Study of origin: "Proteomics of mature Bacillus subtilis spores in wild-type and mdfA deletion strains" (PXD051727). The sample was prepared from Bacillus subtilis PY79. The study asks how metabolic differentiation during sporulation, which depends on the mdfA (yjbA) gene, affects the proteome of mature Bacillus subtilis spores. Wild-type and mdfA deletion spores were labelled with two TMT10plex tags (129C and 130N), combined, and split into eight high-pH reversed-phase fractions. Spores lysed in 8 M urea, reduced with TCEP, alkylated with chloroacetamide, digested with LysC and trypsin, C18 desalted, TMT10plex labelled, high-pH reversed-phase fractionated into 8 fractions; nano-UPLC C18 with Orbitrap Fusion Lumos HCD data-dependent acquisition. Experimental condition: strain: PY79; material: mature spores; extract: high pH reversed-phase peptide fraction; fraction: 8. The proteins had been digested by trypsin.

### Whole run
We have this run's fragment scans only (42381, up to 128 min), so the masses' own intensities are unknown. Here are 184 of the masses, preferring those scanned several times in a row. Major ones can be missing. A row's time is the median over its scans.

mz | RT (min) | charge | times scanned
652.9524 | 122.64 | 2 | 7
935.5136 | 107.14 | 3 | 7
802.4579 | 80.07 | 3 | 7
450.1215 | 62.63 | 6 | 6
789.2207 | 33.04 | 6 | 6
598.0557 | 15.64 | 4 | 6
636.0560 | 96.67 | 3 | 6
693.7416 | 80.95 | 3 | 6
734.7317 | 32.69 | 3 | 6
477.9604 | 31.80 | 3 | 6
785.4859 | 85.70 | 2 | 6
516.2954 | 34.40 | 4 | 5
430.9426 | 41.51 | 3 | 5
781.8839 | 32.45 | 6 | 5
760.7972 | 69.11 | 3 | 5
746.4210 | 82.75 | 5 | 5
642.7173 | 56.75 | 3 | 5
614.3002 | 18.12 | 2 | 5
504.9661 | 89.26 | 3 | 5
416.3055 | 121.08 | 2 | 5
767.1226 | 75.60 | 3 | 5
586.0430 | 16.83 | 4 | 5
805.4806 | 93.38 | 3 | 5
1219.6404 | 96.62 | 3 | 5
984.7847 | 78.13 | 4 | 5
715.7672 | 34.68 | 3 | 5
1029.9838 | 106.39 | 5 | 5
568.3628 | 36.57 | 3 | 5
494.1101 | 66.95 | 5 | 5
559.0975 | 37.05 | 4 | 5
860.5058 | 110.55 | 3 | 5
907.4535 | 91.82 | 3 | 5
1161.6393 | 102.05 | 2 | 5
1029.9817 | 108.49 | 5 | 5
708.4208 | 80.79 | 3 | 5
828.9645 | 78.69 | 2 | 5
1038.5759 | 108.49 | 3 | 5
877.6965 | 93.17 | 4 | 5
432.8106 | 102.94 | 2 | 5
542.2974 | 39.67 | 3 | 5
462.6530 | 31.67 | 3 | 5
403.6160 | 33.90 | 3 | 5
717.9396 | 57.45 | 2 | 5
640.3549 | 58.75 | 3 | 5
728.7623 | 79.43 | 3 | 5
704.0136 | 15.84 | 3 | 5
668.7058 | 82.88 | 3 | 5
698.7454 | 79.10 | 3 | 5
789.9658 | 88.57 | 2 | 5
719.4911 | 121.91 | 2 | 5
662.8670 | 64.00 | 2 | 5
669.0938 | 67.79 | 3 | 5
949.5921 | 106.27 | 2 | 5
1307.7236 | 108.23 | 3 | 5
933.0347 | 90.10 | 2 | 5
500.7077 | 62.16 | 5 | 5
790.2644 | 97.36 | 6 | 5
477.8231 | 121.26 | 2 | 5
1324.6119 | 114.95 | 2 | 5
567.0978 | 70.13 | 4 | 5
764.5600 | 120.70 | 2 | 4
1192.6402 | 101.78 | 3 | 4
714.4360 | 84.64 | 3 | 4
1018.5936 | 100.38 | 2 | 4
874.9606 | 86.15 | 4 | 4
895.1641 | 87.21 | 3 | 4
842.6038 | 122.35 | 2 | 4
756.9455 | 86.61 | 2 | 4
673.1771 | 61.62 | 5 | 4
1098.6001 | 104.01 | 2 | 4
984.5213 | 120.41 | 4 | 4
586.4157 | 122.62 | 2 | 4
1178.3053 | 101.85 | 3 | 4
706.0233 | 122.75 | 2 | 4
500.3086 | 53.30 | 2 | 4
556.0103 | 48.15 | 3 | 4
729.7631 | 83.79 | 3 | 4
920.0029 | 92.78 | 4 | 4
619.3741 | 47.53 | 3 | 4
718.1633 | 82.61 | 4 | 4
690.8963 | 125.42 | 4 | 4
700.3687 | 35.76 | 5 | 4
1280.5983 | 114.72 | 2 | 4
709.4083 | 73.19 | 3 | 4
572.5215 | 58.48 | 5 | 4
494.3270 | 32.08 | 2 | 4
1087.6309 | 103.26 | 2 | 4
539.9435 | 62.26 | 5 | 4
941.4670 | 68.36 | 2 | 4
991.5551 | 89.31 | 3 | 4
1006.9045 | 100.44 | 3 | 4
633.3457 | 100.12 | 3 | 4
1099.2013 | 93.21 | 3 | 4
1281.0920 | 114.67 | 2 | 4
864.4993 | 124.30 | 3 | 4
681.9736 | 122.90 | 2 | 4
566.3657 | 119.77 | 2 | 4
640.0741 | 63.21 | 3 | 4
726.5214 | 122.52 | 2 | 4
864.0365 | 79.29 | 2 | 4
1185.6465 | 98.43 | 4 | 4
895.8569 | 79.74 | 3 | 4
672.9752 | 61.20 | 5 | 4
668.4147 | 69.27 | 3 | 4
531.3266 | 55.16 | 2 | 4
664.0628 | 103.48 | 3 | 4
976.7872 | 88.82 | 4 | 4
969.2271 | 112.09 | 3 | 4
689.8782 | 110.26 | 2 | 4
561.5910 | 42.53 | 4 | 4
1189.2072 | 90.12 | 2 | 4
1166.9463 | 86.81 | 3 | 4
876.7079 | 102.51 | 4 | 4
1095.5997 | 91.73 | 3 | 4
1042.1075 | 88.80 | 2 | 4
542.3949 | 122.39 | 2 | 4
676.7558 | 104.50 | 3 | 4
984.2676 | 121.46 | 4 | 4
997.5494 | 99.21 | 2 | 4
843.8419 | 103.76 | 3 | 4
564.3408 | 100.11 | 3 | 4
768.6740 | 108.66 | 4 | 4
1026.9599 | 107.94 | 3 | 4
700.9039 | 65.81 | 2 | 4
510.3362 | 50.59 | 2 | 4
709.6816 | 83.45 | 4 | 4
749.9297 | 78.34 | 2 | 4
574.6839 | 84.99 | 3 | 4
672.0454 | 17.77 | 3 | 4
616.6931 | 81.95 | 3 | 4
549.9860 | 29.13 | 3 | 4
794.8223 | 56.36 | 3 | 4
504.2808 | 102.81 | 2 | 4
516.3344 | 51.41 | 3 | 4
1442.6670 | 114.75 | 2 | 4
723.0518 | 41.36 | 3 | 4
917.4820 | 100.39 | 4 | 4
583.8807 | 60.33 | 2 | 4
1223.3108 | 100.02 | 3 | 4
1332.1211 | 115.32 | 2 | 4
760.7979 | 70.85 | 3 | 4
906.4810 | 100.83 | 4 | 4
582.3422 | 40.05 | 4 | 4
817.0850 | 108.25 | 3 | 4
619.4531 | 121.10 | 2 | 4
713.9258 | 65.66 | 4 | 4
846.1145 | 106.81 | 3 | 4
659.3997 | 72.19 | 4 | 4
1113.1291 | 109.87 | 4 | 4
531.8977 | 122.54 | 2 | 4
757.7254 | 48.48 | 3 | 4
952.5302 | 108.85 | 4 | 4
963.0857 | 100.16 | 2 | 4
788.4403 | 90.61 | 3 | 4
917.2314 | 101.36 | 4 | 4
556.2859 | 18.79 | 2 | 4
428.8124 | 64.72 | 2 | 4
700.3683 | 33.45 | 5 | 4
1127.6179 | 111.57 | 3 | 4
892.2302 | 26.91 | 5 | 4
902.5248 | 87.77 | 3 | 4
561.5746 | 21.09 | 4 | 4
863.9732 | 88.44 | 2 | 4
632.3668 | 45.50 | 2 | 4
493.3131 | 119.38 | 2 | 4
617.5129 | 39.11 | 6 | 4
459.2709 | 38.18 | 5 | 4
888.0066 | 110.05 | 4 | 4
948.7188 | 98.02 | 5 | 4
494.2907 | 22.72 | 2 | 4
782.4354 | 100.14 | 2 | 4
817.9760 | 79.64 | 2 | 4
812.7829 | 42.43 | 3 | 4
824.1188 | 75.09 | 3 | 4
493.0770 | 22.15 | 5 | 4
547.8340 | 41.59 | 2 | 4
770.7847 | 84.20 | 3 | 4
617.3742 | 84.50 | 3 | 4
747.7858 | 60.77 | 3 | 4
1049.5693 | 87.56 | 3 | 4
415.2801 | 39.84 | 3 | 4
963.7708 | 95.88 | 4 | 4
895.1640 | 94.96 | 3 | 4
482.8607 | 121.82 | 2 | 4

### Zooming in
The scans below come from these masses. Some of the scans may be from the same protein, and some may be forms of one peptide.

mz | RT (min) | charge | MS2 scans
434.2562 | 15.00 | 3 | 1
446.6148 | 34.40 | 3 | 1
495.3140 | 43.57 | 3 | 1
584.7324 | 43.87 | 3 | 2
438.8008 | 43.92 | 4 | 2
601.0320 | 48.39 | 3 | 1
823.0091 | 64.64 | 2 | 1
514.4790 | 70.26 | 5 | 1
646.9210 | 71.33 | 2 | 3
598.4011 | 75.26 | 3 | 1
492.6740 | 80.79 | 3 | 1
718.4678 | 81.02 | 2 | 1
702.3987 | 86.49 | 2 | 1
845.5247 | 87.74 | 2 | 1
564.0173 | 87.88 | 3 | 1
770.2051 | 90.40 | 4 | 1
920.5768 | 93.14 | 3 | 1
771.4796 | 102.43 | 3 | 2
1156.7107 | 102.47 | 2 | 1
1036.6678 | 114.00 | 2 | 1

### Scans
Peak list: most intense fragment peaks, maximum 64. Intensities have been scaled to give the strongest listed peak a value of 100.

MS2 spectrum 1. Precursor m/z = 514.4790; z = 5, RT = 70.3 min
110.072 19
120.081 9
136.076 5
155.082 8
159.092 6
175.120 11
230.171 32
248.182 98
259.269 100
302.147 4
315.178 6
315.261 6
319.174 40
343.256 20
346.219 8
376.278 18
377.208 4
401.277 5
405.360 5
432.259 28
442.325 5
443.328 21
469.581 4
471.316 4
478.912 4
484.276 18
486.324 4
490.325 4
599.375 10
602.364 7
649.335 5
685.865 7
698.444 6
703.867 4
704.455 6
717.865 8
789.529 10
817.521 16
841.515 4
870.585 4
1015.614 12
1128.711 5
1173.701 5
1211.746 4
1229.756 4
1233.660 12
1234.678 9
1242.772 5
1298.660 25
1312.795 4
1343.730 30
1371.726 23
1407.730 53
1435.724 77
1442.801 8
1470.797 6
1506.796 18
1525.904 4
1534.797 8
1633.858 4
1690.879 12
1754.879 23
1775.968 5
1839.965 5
Identified fragments: 319.174 y3, 230.171 tag ion, 432.259 y4, 343.256 b1, 110.072 imm. H, 1233.660 b9-CH4SO, 175.120 y1, 120.081 imm. F, 717.865 b10 2+, 602.364 y6, 704.455 b4, 315.261 a1, 649.335 b9 2+, 136.076 imm. Y, 841.515 b5, 490.325 b2, 478.912 b10 3+, 302.147 y3-NH3
Sequence: (+229.16)-IFITHM(+15.99)HGDHVYGLPGLLGSR at M+3 (98%)
From: Ribonuclease Z (rnz, P54548)

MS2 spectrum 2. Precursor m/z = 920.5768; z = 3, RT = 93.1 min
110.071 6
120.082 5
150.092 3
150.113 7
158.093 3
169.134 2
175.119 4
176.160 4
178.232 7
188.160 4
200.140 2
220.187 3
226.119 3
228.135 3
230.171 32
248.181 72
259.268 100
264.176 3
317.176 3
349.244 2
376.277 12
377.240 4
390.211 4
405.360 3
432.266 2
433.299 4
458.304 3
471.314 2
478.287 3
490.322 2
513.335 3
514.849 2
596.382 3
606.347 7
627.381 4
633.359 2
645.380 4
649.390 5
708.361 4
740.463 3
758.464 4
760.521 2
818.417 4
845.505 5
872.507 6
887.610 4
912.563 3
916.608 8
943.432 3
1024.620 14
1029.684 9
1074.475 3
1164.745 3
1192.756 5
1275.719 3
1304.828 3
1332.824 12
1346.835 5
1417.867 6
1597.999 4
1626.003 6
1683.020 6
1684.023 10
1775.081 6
Identified fragments: 230.171 tag ion, 376.277 y1, 845.505 y7, 433.299 y2, 758.464 b10 2+, 458.304 b4 2+, 596.382 b6 2+, 514.849 b5 2+
Sequence: (+229.16)-SK(+229.16)QIIYPGAVIGIIGGGQLGK(+229.16) at M+3 (80%); else something unlisted (20%)
From: N5-carboxyaminoimidazole ribonucleotide synthase (purK, P12045), if the peptide is right

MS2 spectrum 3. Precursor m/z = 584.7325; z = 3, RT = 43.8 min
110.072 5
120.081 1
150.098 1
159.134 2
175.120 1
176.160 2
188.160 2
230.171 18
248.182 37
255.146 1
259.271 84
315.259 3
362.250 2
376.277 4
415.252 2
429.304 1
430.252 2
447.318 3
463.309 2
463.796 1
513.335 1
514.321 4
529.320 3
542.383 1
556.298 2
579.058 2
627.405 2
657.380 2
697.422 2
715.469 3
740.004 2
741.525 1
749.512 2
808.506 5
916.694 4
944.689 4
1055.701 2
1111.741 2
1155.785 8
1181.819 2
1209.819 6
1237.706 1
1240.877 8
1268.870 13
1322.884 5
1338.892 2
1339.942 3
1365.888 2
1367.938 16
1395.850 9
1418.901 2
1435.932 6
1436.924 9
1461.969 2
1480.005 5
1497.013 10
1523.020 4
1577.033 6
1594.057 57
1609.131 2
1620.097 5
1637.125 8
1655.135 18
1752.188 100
Identified fragments: 1752.188 precursor, 230.171 tag ion, 1367.938 b6, 1268.870 b5, 1240.877 a5, 1155.785 b4, 1637.125 b8, 1620.097 b8-NH3, 808.506 y7, 916.694 a2, 944.689 b2, 1339.942 a6, 1609.131 a8, 579.058 precursor-NH3 3+, 255.146 y2-NH3
Sequence: (+229.16)-K(+229.16)K(+229.16)PNLVIRP (90%)
From: Fructose-1,6-bisphosphatase class 2 (glpX, Q03224)

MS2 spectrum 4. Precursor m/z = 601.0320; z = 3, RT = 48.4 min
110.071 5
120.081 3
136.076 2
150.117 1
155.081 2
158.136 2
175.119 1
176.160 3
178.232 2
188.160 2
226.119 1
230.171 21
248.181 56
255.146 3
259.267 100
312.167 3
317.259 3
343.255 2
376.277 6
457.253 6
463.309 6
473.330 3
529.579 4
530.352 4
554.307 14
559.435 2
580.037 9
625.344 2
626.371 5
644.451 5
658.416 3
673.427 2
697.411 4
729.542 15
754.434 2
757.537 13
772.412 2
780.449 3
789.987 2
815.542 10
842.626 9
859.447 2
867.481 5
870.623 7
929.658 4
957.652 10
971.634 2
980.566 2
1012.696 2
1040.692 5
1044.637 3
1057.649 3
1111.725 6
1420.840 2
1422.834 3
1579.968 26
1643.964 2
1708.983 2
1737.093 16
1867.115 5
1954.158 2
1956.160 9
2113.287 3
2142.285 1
Identified fragments: 230.171 tag ion, 729.542 a3, 757.537 b3, 957.652 b5, 842.626 a4, 870.623 b4, 463.309 y2, 1111.725 b7-CH4SO, 376.277 y1, 1040.692 b6-CH4SO, 644.451 b2, 867.481 y6-CH4SO, 626.371 y3, 697.411 y4, 929.658 a5, 780.449 y5-CH4SO, 136.076 imm. Y, 559.435 a1, 980.566 y7-CH4SO
Sequence: (+229.16)-K(+229.16)GLISM(+15.99)AYSK(+229.16) (99%)
From: Uncharacterized protein YqeW (yqeW, P54463)

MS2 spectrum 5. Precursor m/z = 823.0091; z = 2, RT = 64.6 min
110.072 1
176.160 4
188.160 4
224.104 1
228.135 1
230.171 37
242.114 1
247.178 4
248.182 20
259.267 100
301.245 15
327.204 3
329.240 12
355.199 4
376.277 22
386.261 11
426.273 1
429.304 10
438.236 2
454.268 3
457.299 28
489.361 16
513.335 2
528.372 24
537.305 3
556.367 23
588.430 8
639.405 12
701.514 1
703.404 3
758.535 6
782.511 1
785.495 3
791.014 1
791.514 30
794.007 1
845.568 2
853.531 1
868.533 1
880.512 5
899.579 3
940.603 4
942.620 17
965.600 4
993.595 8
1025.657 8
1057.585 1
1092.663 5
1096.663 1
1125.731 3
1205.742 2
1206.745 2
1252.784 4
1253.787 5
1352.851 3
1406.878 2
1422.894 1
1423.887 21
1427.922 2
Identified fragments: 230.171 tag ion, 457.299 b3, 528.372 a4, 556.367 b4, 376.277 y1, 942.620 y7, 489.361 y2, 301.245 a1, 639.405 b5-CH4SO, 329.240 b1, 386.261 b2, 429.304 a3, 588.430 y3, 993.595 b9-CH4SO, 1025.657 y8-CH4SO, 758.535 y5, 1092.663 b10-CH4SO, 1253.787 y11-CH4SO 13C, 880.512 b8-CH4SO, 1252.784 y11-CH4SO, 355.199 int(PSGL), 703.404 b5, 454.268 int(PSGLV), 845.568 y6, 1206.745 b11-CH4SO 13C, 1205.742 b11-CH4SO, 242.114 int(PSG), 701.514 y4, 1057.585 b9, 791.014 precursor-CH4SO 2+, 224.104 int(PSG-H2O), 228.135 int(GAV)
Sequence: (+229.16)-VGAVM(+15.99)PSGLVIK(+229.16) (99%)
From: Putative tRNA-binding protein YtpR (ytpR, O34943)

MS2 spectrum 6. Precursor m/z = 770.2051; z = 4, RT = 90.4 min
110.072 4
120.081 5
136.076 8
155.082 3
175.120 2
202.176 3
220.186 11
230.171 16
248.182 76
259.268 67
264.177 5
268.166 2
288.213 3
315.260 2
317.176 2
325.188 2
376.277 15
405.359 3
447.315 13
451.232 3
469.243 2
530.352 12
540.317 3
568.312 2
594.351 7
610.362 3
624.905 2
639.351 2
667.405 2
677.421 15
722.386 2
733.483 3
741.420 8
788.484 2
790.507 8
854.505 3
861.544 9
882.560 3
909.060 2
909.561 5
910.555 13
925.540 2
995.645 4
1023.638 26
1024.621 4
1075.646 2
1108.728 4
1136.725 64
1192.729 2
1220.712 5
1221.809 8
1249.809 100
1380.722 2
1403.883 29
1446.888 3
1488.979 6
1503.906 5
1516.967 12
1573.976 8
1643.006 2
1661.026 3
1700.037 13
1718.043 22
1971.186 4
Identified fragments: 1249.809 b7, 1136.725 b6, 1403.883 b9, 1023.638 b5, 1718.043 b13, 230.171 tag ion, 677.421 y4-CH4SO, 376.277 y1, 447.315 y2, 1700.037 b13-H2O, 910.555 b4, 1516.967 b10, 530.352 y3-CH4SO, 861.544 y6-CH4SO, 136.076 imm. Y, 1221.809 a7, 790.507 y5-CH4SO, 741.420 y4, 1573.976 b11, 594.351 y3, 1488.979 a10, 120.081 imm. F, 909.561 b14 2+ 13C, 1108.728 a6, 110.072 imm. H, 995.645 a5, 1971.186 b16-H2O, 882.560 a4, 854.505 y5, 1661.026 b12, 155.082 int(PG), 1643.006 b12-H2O, 909.060 b14 2+, 925.540 y6, 268.166 int(IPG), 469.243 int(PGIGSG), 325.188 int(PGIG)
Sequence: (+229.16)-K(+229.16)GEHLLIPGIGSGVATYALFM(+15.99)AK(+229.16) at M+1 (99%)
From: Uncharacterized zinc-type alcohol dehydrogenase-like protein YogA (yogA, O35017)

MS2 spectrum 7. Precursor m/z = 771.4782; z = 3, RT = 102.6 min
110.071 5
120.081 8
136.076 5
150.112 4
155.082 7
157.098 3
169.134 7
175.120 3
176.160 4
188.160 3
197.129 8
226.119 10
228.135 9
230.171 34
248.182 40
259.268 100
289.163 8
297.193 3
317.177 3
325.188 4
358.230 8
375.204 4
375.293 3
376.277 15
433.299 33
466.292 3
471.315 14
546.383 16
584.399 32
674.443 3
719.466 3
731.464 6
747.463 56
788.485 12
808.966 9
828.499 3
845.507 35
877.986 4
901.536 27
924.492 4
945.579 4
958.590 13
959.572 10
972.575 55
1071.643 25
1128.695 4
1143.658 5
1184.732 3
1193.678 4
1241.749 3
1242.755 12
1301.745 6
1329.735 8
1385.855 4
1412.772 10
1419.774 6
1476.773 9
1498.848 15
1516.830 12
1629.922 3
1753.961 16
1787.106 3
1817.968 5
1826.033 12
Identified fragments: 747.463 b4, 972.575 b7, 845.507 y7, 230.171 tag ion, 433.299 y2, 584.399 b3, 901.536 b6, 1071.643 b8, 546.383 y3, 376.277 y1, 471.315 b2, 958.590 y8, 788.485 y6, 226.119 int(PGA), 228.135 int(GAV), 358.230 b1, 155.082 int(PG), 731.464 y5, 136.076 imm. Y, 1128.695 y10, 325.188 int(PGAV), 674.443 y4, 1241.749 b10, 1184.732 b9, 719.466 a4
Sequence: (+229.16)-QIIYPGAVIGIIGGGQLGK(+229.16) (99%)
From: N5-carboxyaminoimidazole ribonucleotide synthase (purK, P12045)

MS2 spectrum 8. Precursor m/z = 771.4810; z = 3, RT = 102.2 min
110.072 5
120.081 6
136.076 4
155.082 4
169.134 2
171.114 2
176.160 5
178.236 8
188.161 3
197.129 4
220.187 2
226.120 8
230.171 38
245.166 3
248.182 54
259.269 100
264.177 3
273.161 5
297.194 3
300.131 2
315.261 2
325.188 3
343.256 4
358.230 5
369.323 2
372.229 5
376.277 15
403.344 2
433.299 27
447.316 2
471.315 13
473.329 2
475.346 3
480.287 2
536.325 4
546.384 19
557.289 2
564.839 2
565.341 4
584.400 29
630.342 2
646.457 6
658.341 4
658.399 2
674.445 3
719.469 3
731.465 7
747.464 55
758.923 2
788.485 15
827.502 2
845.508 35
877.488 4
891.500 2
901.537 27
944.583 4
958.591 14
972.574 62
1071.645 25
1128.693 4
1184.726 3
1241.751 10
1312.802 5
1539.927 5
Same precursor as scan 7 and at about the same time. Recurring here: scan 7's y2, y3, y4, y5, y6, y7, y8 and y10.
Identified fragments: 972.574 b7, 747.464 b4, 230.171 tag ion, 845.508 y7, 584.400 b3, 433.299 y2, 901.537 b6, 1071.645 b8, 546.384 y3, 788.485 y6, 376.277 y1, 958.591 y8, 471.315 b2, 1241.751 b10, 226.120 int(PGA), 731.465 y5, 358.230 b1, 155.082 int(PG), 944.583 a7, 1128.693 y10, 136.076 imm. Y, 325.188 int(PGAV), 674.445 y4, 719.469 a4, 1184.726 b9, 300.131 int(GGGQ), 171.114 int(AV)
Sequence: (+229.16)-QIIYPGAVIGIIGGGQLGK(+229.16) (90%)
From: N5-carboxyaminoimidazole ribonucleotide synthase (purK, P12045)

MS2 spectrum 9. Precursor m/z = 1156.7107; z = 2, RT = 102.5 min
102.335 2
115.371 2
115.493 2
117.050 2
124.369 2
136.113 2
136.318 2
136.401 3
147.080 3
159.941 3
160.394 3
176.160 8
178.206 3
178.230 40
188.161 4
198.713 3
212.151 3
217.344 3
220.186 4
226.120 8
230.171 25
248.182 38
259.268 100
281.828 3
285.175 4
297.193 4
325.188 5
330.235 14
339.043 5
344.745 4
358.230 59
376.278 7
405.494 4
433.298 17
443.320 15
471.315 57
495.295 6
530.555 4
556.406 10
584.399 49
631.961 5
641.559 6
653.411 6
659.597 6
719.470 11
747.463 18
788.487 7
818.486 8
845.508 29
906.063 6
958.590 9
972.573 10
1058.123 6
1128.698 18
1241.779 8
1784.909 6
The same neutral mass as scan 7, in a different charge state and at about the same time. The peaks in common include scan 7's b4, b7, y1, y2, y6, y7, y8 and y10.
Identified fragments: 358.230 b1, 471.315 b2, 584.399 b3, 845.508 y7, 230.171 tag ion, 1128.698 y10, 747.463 b4, 433.298 y2, 443.320 a2, 330.235 a1, 719.470 a4, 972.573 b7, 556.406 a3, 958.590 y8, 1241.779 y11, 226.120 int(PGA), 788.487 y6, 376.278 y1, 495.295 int(PGAVIG), 325.188 int(PGAV)
Sequence: (+229.16)-QIIYPGAVIGIIGGGQLGK(+229.16) (99%)
From: N5-carboxyaminoimidazole ribonucleotide synthase (purK, P12045)

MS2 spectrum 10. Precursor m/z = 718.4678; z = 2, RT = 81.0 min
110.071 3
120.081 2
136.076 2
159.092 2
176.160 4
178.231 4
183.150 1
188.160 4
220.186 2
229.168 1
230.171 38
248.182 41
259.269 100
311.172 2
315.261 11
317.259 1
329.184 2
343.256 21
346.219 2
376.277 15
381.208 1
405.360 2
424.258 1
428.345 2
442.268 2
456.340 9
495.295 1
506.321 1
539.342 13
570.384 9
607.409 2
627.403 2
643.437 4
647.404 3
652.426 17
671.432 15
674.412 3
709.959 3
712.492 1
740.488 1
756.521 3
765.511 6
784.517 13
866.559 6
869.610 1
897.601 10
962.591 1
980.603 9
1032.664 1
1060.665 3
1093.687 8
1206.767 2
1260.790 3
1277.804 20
Identified fragments: 230.171 tag ion, 343.256 b1, 652.426 y3, 671.432 b4, 376.277 y1, 539.342 y2, 784.517 b5, 315.261 a1, 897.601 b6, 570.384 b3, 456.340 b2, 980.603 y6, 1093.687 y7, 765.511 y4, 866.559 y5, 643.437 a4, 756.521 a5, 1060.665 b7, 709.959 precursor-NH3 2+, 329.184 int(INT), 428.345 a2, 442.268 int(INTI), 136.076 imm. Y, 311.172 int(INT-H2O), 1032.664 a7, 869.610 a6, 962.591 y6-H2O
Sequence: (+229.16)-LINTILYK(+229.16) (99%)
From: Uncharacterized protein YbfF (ybfF, O31446)

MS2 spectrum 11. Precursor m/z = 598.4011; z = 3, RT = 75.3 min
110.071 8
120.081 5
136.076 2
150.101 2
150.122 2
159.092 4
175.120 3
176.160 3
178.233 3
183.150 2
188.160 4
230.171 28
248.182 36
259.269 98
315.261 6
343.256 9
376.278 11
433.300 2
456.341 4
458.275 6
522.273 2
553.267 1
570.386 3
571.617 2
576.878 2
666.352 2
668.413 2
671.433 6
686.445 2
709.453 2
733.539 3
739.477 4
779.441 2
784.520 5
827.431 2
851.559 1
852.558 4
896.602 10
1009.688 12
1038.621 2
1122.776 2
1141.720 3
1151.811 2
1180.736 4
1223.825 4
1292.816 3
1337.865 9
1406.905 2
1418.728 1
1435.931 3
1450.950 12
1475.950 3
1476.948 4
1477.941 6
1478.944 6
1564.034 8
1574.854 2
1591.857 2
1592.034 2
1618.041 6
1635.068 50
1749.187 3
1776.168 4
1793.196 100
Against scan 10, this peptide measures about 357.26 Da heavier. Recurring here: scan 10's b1, b2, b3, b4, b5 and y1. Shifted by that mass: scan 10's y2 to 896.602 (y3 here), y3 to 1009.688 (y4 here), y4 to 1122.776 (y5 here), y5 to 1223.825 (y6 here), y6 to 1337.865 (y7 here).
Identified fragments: 1793.196 precursor, 230.171 tag ion, 1009.688 y4, 1450.950 y8, 376.278 y1, 896.602 y3, 1337.865 y7, 343.256 b1, 671.433 b4, 315.261 a1, 784.520 b5, 1223.825 y6, 456.341 b2, 570.386 b3, 733.539 y2, 1122.776 y5, 136.076 imm. Y
Sequence: (+229.16)-LINTILYK(+229.16)K(+229.16) (99%)
From: Uncharacterized protein YbfF (ybfF, O31446)

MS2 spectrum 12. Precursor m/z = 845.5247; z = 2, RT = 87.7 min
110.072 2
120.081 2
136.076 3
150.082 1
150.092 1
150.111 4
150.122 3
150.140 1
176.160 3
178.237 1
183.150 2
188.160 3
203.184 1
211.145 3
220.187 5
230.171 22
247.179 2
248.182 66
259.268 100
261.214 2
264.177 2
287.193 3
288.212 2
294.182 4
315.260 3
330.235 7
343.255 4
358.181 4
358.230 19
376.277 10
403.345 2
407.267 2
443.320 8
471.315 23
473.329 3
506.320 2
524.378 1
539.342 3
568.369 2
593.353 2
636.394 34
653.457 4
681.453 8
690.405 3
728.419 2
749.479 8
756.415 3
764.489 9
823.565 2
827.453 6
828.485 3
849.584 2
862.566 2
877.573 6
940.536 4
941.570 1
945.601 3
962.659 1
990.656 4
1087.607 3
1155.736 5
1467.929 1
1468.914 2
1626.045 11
Identified fragments: 636.394 y3, 471.315 b3, 230.171 tag ion, 358.230 b2, 376.277 y1, 764.489 b6-CH4SO, 749.479 y4, 681.453 b5, 443.320 a3, 330.235 a2, 877.573 b7-CH4SO, 1155.736 y8-CH4SO, 990.656 b8-CH4SO, 358.181 int(PLM(+15.99)), 653.457 a5, 287.193 b1, 945.601 y6-CH4SO, 539.342 y2, 136.076 imm. Y, 828.485 b6, 862.566 y5, 568.369 b4, 941.570 b7
Sequence: (+229.16)-GALPLM(+15.99)ILPYK(+229.16) (99%)
From: Epimerase family protein YfhF (yfhF, O31574)

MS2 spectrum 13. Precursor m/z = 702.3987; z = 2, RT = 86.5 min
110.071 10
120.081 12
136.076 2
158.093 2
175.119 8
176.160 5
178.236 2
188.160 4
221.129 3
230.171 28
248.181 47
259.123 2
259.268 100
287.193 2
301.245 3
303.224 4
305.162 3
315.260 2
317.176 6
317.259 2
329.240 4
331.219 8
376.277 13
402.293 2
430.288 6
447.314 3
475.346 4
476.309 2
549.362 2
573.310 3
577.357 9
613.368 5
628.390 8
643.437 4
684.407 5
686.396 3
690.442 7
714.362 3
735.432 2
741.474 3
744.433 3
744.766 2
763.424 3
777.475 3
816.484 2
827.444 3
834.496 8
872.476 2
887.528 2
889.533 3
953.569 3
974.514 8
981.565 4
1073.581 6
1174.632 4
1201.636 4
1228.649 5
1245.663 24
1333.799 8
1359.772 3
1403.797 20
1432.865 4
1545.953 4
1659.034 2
Identified fragments: 230.171 tag ion, 1403.797 precursor, 120.081 imm. F, 577.357 b3, 834.496 b6, 175.119 y1, 331.219 b1, 974.514 y8, 690.442 b4, 1073.581 y9, 430.288 b2, 981.565 b7, 303.224 a1, 953.569 a7, 777.475 b5, 827.444 y7, 305.162 y2-NH3, 714.362 y6, 816.484 b6-H2O, 158.093 y1-NH3, 549.362 a3, 402.293 a2
Sequence: (+229.16)-TVFLSGFTFR (99%)
From: Sporulation-killing factor biosynthesis protein SkfC (skfC, O31425)

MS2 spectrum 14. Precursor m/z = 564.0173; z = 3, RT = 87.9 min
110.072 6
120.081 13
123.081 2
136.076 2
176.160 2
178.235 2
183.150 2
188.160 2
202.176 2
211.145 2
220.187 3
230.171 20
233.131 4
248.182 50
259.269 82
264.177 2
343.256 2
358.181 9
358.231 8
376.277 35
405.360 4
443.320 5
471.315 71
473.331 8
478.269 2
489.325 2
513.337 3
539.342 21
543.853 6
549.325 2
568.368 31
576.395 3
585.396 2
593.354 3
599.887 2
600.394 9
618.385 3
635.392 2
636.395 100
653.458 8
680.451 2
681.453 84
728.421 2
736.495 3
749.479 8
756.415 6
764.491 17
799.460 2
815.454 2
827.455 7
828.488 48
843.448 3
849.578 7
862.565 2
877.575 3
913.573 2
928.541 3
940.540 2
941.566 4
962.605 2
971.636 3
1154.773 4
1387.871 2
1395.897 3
Same neutral mass as scan 12, in a different charge state and at about the same time. Recurring here: that scan's b5, b6, b7, y1, y2, y3, y4 and y5.
Identified fragments: 636.395 y3, 681.453 b5, 471.315 b3, 828.488 b6, 376.277 y1, 568.368 b4, 539.342 y2, 230.171 tag ion, 764.491 b6-CH4SO, 358.181 int(PLM(+15.99)), 358.231 b2, 653.458 a5, 749.479 y4, 443.320 a3, 941.566 b7, 877.575 b7-CH4SO, 618.385 y3-H2O, 136.076 imm. Y, 862.565 y5, 211.145 int(LP), 183.150 int(LP-CO), 913.573 a7
Sequence: (+229.16)-GALPLM(+15.99)ILPYK(+229.16) (99%)
From: Epimerase family protein YfhF (yfhF, O31574)

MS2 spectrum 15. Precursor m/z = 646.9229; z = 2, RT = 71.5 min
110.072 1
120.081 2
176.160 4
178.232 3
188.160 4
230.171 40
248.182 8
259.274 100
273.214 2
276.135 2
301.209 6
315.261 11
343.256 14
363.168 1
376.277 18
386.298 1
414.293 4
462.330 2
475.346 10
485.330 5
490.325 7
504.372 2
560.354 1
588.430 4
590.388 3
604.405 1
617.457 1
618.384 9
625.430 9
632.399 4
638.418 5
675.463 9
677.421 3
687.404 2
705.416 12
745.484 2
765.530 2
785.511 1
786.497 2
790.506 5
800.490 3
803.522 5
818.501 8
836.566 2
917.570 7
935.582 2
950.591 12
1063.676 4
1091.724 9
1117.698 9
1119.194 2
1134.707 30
Identified fragments: 230.171 tag ion, 376.277 y1, 343.256 b1, 705.416 b4, 950.591 y6, 315.261 a1, 475.346 y2, 618.384 b3, 675.463 y4, 818.501 b5, 490.325 b2, 917.570 b6, 790.506 a5, 803.522 y5, 588.430 y3, 677.421 a4, 590.388 a3, 800.490 b5-H2O, 462.330 a2, 687.404 b4-H2O, 786.497 y5-NH3, 120.081 imm. F, 363.168 int(FQS), 785.511 y5-H2O
Sequence: (+229.16)-LFQSIVK(+229.16) (99%)
From: Phosphoribosylformylglycinamidine synthase subunit PurQ (purQ, P12041)

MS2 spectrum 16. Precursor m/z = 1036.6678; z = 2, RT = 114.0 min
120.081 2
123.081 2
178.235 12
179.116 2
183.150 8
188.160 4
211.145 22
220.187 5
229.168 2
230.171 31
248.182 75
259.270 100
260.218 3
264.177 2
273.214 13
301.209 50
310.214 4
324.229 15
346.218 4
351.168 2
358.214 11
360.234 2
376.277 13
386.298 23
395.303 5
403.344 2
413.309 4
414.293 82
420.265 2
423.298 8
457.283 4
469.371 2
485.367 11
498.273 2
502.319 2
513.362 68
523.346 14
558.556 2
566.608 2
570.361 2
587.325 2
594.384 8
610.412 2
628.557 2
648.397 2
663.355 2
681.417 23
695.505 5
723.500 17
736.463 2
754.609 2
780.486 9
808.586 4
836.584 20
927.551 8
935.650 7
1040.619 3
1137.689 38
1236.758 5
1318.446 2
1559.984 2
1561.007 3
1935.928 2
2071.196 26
Identified fragments: 414.293 b2, 513.362 b3, 301.209 b1, 1137.689 y8, 230.171 tag ion, 681.417 y4, 386.298 a2, 211.145 int(PL), 836.584 b6, 723.500 b5, 324.229 int(PLL), 523.346 y2, 376.277 y1, 273.214 a1, 485.367 a3, 358.214 int(PLF), 780.486 y5, 183.150 int(PL-CO), 423.298 int(IVPL), 927.551 y6, 594.384 y3, 935.650 b7, 695.505 a5, 1236.758 y9, 808.586 a6, 457.283 int(VPLF), 310.214 int(IVP), 120.081 imm. F, 610.412 b4, 1559.984 y12
Sequence: (+229.16)-AIVPLLVPLFVSAFK(+229.16) (99%)
From: Energy-coupling factor transporter transmembrane protein EcfT (ecfT, P70972)

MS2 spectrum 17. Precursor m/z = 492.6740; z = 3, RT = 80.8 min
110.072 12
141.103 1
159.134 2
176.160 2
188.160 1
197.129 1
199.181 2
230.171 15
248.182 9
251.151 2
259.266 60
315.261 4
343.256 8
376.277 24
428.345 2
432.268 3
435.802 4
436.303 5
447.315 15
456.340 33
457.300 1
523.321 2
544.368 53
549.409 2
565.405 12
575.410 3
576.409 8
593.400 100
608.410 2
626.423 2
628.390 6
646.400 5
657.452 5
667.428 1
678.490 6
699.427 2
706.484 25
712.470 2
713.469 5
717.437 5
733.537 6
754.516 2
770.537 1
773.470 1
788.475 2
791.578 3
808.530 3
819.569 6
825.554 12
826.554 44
Identified fragments: 593.400 b3, 544.368 y3, 456.340 b2, 706.484 b4, 376.277 y1, 447.315 y2, 230.171 tag ion, 110.072 imm. H, 565.405 a3, 343.256 b1, 678.490 a4, 819.569 b5, 657.452 y4, 315.261 a1, 791.578 a5, 251.151 int(IH), 428.345 a2, 770.537 y5
Sequence: (+229.16)-LIHLLIPAK(+229.16) (99%)
From: Uncharacterized protein YqeW (yqeW, P54463)

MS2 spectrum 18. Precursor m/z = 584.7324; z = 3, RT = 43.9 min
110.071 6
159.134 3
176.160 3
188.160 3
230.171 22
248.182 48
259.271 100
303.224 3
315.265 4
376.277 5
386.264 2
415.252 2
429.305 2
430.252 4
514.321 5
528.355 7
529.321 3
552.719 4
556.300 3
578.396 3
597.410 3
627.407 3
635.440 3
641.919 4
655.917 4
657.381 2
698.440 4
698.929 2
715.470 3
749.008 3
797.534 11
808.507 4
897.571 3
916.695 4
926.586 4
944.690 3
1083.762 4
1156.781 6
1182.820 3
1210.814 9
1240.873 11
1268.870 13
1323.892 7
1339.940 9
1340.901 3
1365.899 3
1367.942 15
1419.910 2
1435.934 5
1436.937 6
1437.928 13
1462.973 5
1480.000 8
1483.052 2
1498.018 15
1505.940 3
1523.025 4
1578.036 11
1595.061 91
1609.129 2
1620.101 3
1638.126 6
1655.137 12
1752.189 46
Same precursor as scan 3 and at about the same time. Shared peaks include scan 3's b2, b5, b6 and y7.
Identified fragments: 1752.189 precursor, 230.171 tag ion, 1367.942 b6, 1268.870 b5, 1240.873 a5, 1339.940 a6, 916.695 a2, 808.507 y7, 1620.101 b8-NH3, 944.690 b2, 597.410 y5, 578.396 b4 2+
Sequence: (+229.16)-K(+229.16)K(+229.16)PNLVIRP (90%)
From: Fructose-1,6-bisphosphatase class 2 (glpX, Q03224)

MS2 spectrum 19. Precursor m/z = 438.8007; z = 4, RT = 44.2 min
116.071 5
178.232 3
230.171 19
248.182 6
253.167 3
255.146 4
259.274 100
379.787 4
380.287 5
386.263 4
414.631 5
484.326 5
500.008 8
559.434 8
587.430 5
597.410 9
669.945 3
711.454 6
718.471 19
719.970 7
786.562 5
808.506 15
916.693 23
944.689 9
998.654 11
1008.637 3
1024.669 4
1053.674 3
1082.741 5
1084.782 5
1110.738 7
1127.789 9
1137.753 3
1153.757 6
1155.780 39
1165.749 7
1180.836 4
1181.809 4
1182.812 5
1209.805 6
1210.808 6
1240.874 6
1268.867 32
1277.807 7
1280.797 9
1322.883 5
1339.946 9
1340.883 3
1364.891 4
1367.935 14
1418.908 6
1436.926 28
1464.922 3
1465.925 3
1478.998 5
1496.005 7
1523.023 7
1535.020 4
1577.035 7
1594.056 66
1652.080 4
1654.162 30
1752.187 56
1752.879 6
Same neutral mass as scan 18, at another charge and at about the same time. Shared peaks include scan 18's b2, b5, b6, y5 and y7.
Identified fragments: 1752.187 precursor, 1155.780 b4, 1268.867 b5, 916.693 a2, 230.171 tag ion, 808.506 y7, 1367.935 b6, 597.410 y5, 1339.946 a6, 1127.789 a4, 944.689 b2, 559.434 a1, 711.454 y6, 1240.874 a5, 484.326 y4, 116.071 y1, 587.430 b1, 255.146 y2-NH3
Sequence: (+229.16)-K(+229.16)K(+229.16)PNLVIRP (99%)
From: Fructose-1,6-bisphosphatase class 2 (glpX, Q03224)

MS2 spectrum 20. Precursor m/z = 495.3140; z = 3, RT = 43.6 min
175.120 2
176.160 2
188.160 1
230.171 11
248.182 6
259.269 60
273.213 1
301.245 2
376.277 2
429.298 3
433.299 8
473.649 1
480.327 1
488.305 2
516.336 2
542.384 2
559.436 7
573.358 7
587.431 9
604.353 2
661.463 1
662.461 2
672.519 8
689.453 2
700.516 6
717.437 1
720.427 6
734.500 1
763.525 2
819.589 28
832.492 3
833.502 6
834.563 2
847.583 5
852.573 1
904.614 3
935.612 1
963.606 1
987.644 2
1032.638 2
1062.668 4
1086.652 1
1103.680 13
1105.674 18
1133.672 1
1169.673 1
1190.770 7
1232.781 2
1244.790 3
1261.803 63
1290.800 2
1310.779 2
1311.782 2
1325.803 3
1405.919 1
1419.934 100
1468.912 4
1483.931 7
Identified fragments: 819.589 a3, 230.171 tag ion, 587.431 b1, 672.519 a2, 433.299 y2, 573.358 y4-CH4SO, 559.436 a1, 1483.931 precursor, 700.516 b2, 720.427 y5-CH4SO, 847.583 b3, 904.614 b4, 376.277 y1, 516.336 y3-CH4SO, 987.644 b5-CH4SO
Sequence: (+229.16)-K(+229.16)LFGM(+15.99)GK(+229.16) (99%)
From: Phosphotransferase enzyme IIA component PtsA (ptsA, P50829)

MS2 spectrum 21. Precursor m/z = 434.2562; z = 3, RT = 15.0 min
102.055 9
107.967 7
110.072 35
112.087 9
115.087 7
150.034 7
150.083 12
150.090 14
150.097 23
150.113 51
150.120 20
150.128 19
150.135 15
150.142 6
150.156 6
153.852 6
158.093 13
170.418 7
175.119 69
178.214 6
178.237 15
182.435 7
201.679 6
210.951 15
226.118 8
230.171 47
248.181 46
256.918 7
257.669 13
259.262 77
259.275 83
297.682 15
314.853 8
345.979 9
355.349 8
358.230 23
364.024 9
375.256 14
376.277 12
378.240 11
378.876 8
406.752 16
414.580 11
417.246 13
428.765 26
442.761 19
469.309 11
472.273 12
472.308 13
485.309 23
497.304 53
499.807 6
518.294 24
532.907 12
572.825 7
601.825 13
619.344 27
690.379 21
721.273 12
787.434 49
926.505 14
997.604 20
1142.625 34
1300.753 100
Identified fragments: 1300.753 precursor, 175.119 y1, 497.304 b2-NH3, 787.434 y7, 230.171 tag ion, 619.344 y5, 518.294 y4, 358.230 b1, 690.379 y6, 997.604 b7, 442.761 b6 2+, 297.682 b3-NH3 2+, 926.505 y8-NH3, 158.093 y1-NH3, 417.246 y3, 257.669 b2 2+, 472.273 y8 2+, 102.055 imm. E, 112.087 imm. R-NH3
Sequence: (+229.16)-QRPATTIER (99%)
From: Probable spore germination protein GerPC (gerPC, O06719)

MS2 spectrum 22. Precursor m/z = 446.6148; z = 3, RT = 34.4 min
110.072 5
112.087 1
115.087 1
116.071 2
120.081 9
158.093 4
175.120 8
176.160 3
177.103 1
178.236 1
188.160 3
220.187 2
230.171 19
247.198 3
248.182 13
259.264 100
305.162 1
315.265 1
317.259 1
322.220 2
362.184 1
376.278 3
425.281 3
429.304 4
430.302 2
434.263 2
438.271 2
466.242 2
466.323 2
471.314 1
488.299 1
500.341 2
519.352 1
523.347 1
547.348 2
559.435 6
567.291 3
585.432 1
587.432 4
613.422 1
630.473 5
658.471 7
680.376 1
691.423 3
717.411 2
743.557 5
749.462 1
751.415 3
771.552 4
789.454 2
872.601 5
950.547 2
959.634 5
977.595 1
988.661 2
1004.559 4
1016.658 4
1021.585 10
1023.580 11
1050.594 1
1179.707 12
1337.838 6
Identified fragments: 230.171 tag ion, 120.081 imm. F, 175.120 y1, 658.471 b2, 1337.838 precursor, 559.435 a1, 743.557 a3, 630.473 a2, 872.601 b4, 959.634 b5, 587.432 b1, 771.552 b3, 158.093 y1-NH3, 1016.658 b6, 751.415 y7, 567.291 y5, 988.661 a6, 466.242 y4, 362.184 y3-NH3, 680.376 y6, 112.087 imm. R-NH3, 471.314 b5-H2O 2+, 305.162 y2-NH3
Sequence: (+229.16)-K(+229.16)AITSGFR (99%)
From: Epimerase family protein YfhF (yfhF, O31574)

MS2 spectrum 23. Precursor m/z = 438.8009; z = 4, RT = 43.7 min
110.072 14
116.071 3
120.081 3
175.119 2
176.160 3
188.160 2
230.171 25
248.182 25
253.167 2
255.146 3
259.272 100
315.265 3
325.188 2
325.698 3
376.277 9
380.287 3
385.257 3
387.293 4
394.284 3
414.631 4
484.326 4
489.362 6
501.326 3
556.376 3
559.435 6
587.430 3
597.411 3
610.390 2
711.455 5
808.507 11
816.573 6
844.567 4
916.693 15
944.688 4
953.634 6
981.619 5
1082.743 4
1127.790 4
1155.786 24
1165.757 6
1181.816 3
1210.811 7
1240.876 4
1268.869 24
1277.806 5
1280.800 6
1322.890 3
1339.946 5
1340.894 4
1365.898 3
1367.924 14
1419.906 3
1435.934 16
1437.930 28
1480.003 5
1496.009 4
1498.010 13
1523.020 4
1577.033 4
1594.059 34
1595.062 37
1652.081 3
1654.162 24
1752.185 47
Same precursor as scan 19. Recurring here: scan 19's b2, b4, b5, y1, y4, y5, y6 and y7.
Identified fragments: 1752.185 precursor, 230.171 tag ion, 1155.786 b4, 1268.869 b5, 916.693 a2, 808.507 y7, 559.435 a1, 1165.757 y8, 711.455 y6, 484.326 y4, 1240.876 a5, 1127.790 a4, 944.688 b2, 116.071 y1, 597.411 y5, 255.146 y2-NH3, 587.430 b1, 385.257 y3
Sequence: (+229.16)-K(+229.16)K(+229.16)PNLVIRP (99%)
From: Fructose-1,6-bisphosphatase class 2 (glpX, Q03224)

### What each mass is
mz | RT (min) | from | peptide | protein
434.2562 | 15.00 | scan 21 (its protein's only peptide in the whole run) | (+229.16)-QRPATTIER | gerPC (rests on one peptide)
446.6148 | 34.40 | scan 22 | (+229.16)-K(+229.16)AITSGFR | yfhF
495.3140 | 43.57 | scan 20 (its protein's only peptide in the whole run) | (+229.16)-K(+229.16)LFGM(+15.99)GK(+229.16) | ptsA (rests on one peptide)
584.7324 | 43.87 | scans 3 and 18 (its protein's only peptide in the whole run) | (+229.16)-K(+229.16)K(+229.16)PNLVIRP | glpX (rests on one peptide)
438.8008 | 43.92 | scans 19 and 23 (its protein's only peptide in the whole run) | (+229.16)-K(+229.16)K(+229.16)PNLVIRP | glpX (rests on one peptide)
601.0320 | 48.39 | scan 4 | (+229.16)-K(+229.16)GLISM(+15.99)AYSK(+229.16) | yqeW
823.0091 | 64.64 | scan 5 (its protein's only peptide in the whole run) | (+229.16)-VGAVM(+15.99)PSGLVIK(+229.16) | ytpR (rests on one peptide)
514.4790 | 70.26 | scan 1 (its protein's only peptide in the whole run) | (+229.16)-IFITHM(+15.99)HGDHVYGLPGLLGSR at M+3 | rnz (rests on one peptide)
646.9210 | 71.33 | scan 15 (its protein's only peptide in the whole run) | (+229.16)-LFQSIVK(+229.16) | purQ (rests on one peptide)
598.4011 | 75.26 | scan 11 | (+229.16)-LINTILYK(+229.16)K(+229.16) | ybfF
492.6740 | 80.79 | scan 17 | (+229.16)-LIHLLIPAK(+229.16) | yqeW
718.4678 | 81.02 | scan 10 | (+229.16)-LINTILYK(+229.16) | ybfF
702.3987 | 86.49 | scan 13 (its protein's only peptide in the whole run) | (+229.16)-TVFLSGFTFR | skfC (rests on one peptide)
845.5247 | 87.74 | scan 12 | (+229.16)-GALPLM(+15.99)ILPYK(+229.16) | yfhF
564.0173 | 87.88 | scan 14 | (+229.16)-GALPLM(+15.99)ILPYK(+229.16) | yfhF
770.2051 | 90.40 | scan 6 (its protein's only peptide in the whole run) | (+229.16)-K(+229.16)GEHLLIPGIGSGVATYALFM(+15.99)AK(+229.16) at M+1 | yogA (rests on one peptide)
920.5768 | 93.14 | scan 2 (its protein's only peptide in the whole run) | (+229.16)-SK(+229.16)QIIYPGAVIGIIGGGQLGK(+229.16) at M+3 (uncertain) | purK, if the peptide is right (rests on one peptide)
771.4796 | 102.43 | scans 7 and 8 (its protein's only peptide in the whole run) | (+229.16)-QIIYPGAVIGIIGGGQLGK(+229.16) | purK (rests on one peptide)
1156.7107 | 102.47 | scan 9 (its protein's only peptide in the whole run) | (+229.16)-QIIYPGAVIGIIGGGQLGK(+229.16) | purK (rests on one peptide)
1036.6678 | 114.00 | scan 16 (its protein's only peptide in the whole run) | (+229.16)-AIVPLLVPLFVSAFK(+229.16) | ecfT (rests on one peptide)

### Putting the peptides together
- Scans 4 and 17: 2 peptides of Uncharacterized protein YqeW (yqeW, P54463). These scans cover residues 23-32 and 299-307 of its 307 residues.
- Scans 10 and 11: 2 peptides of Uncharacterized protein YbfF (ybfF, O31446). These scans cover residues 135-143 of its 303 residues.
- Scans 12, 14 and 22: 2 peptides of Epimerase family protein YfhF (yfhF, O31574). These scans cover residues 172-182 and 276-283 of its 303 residues.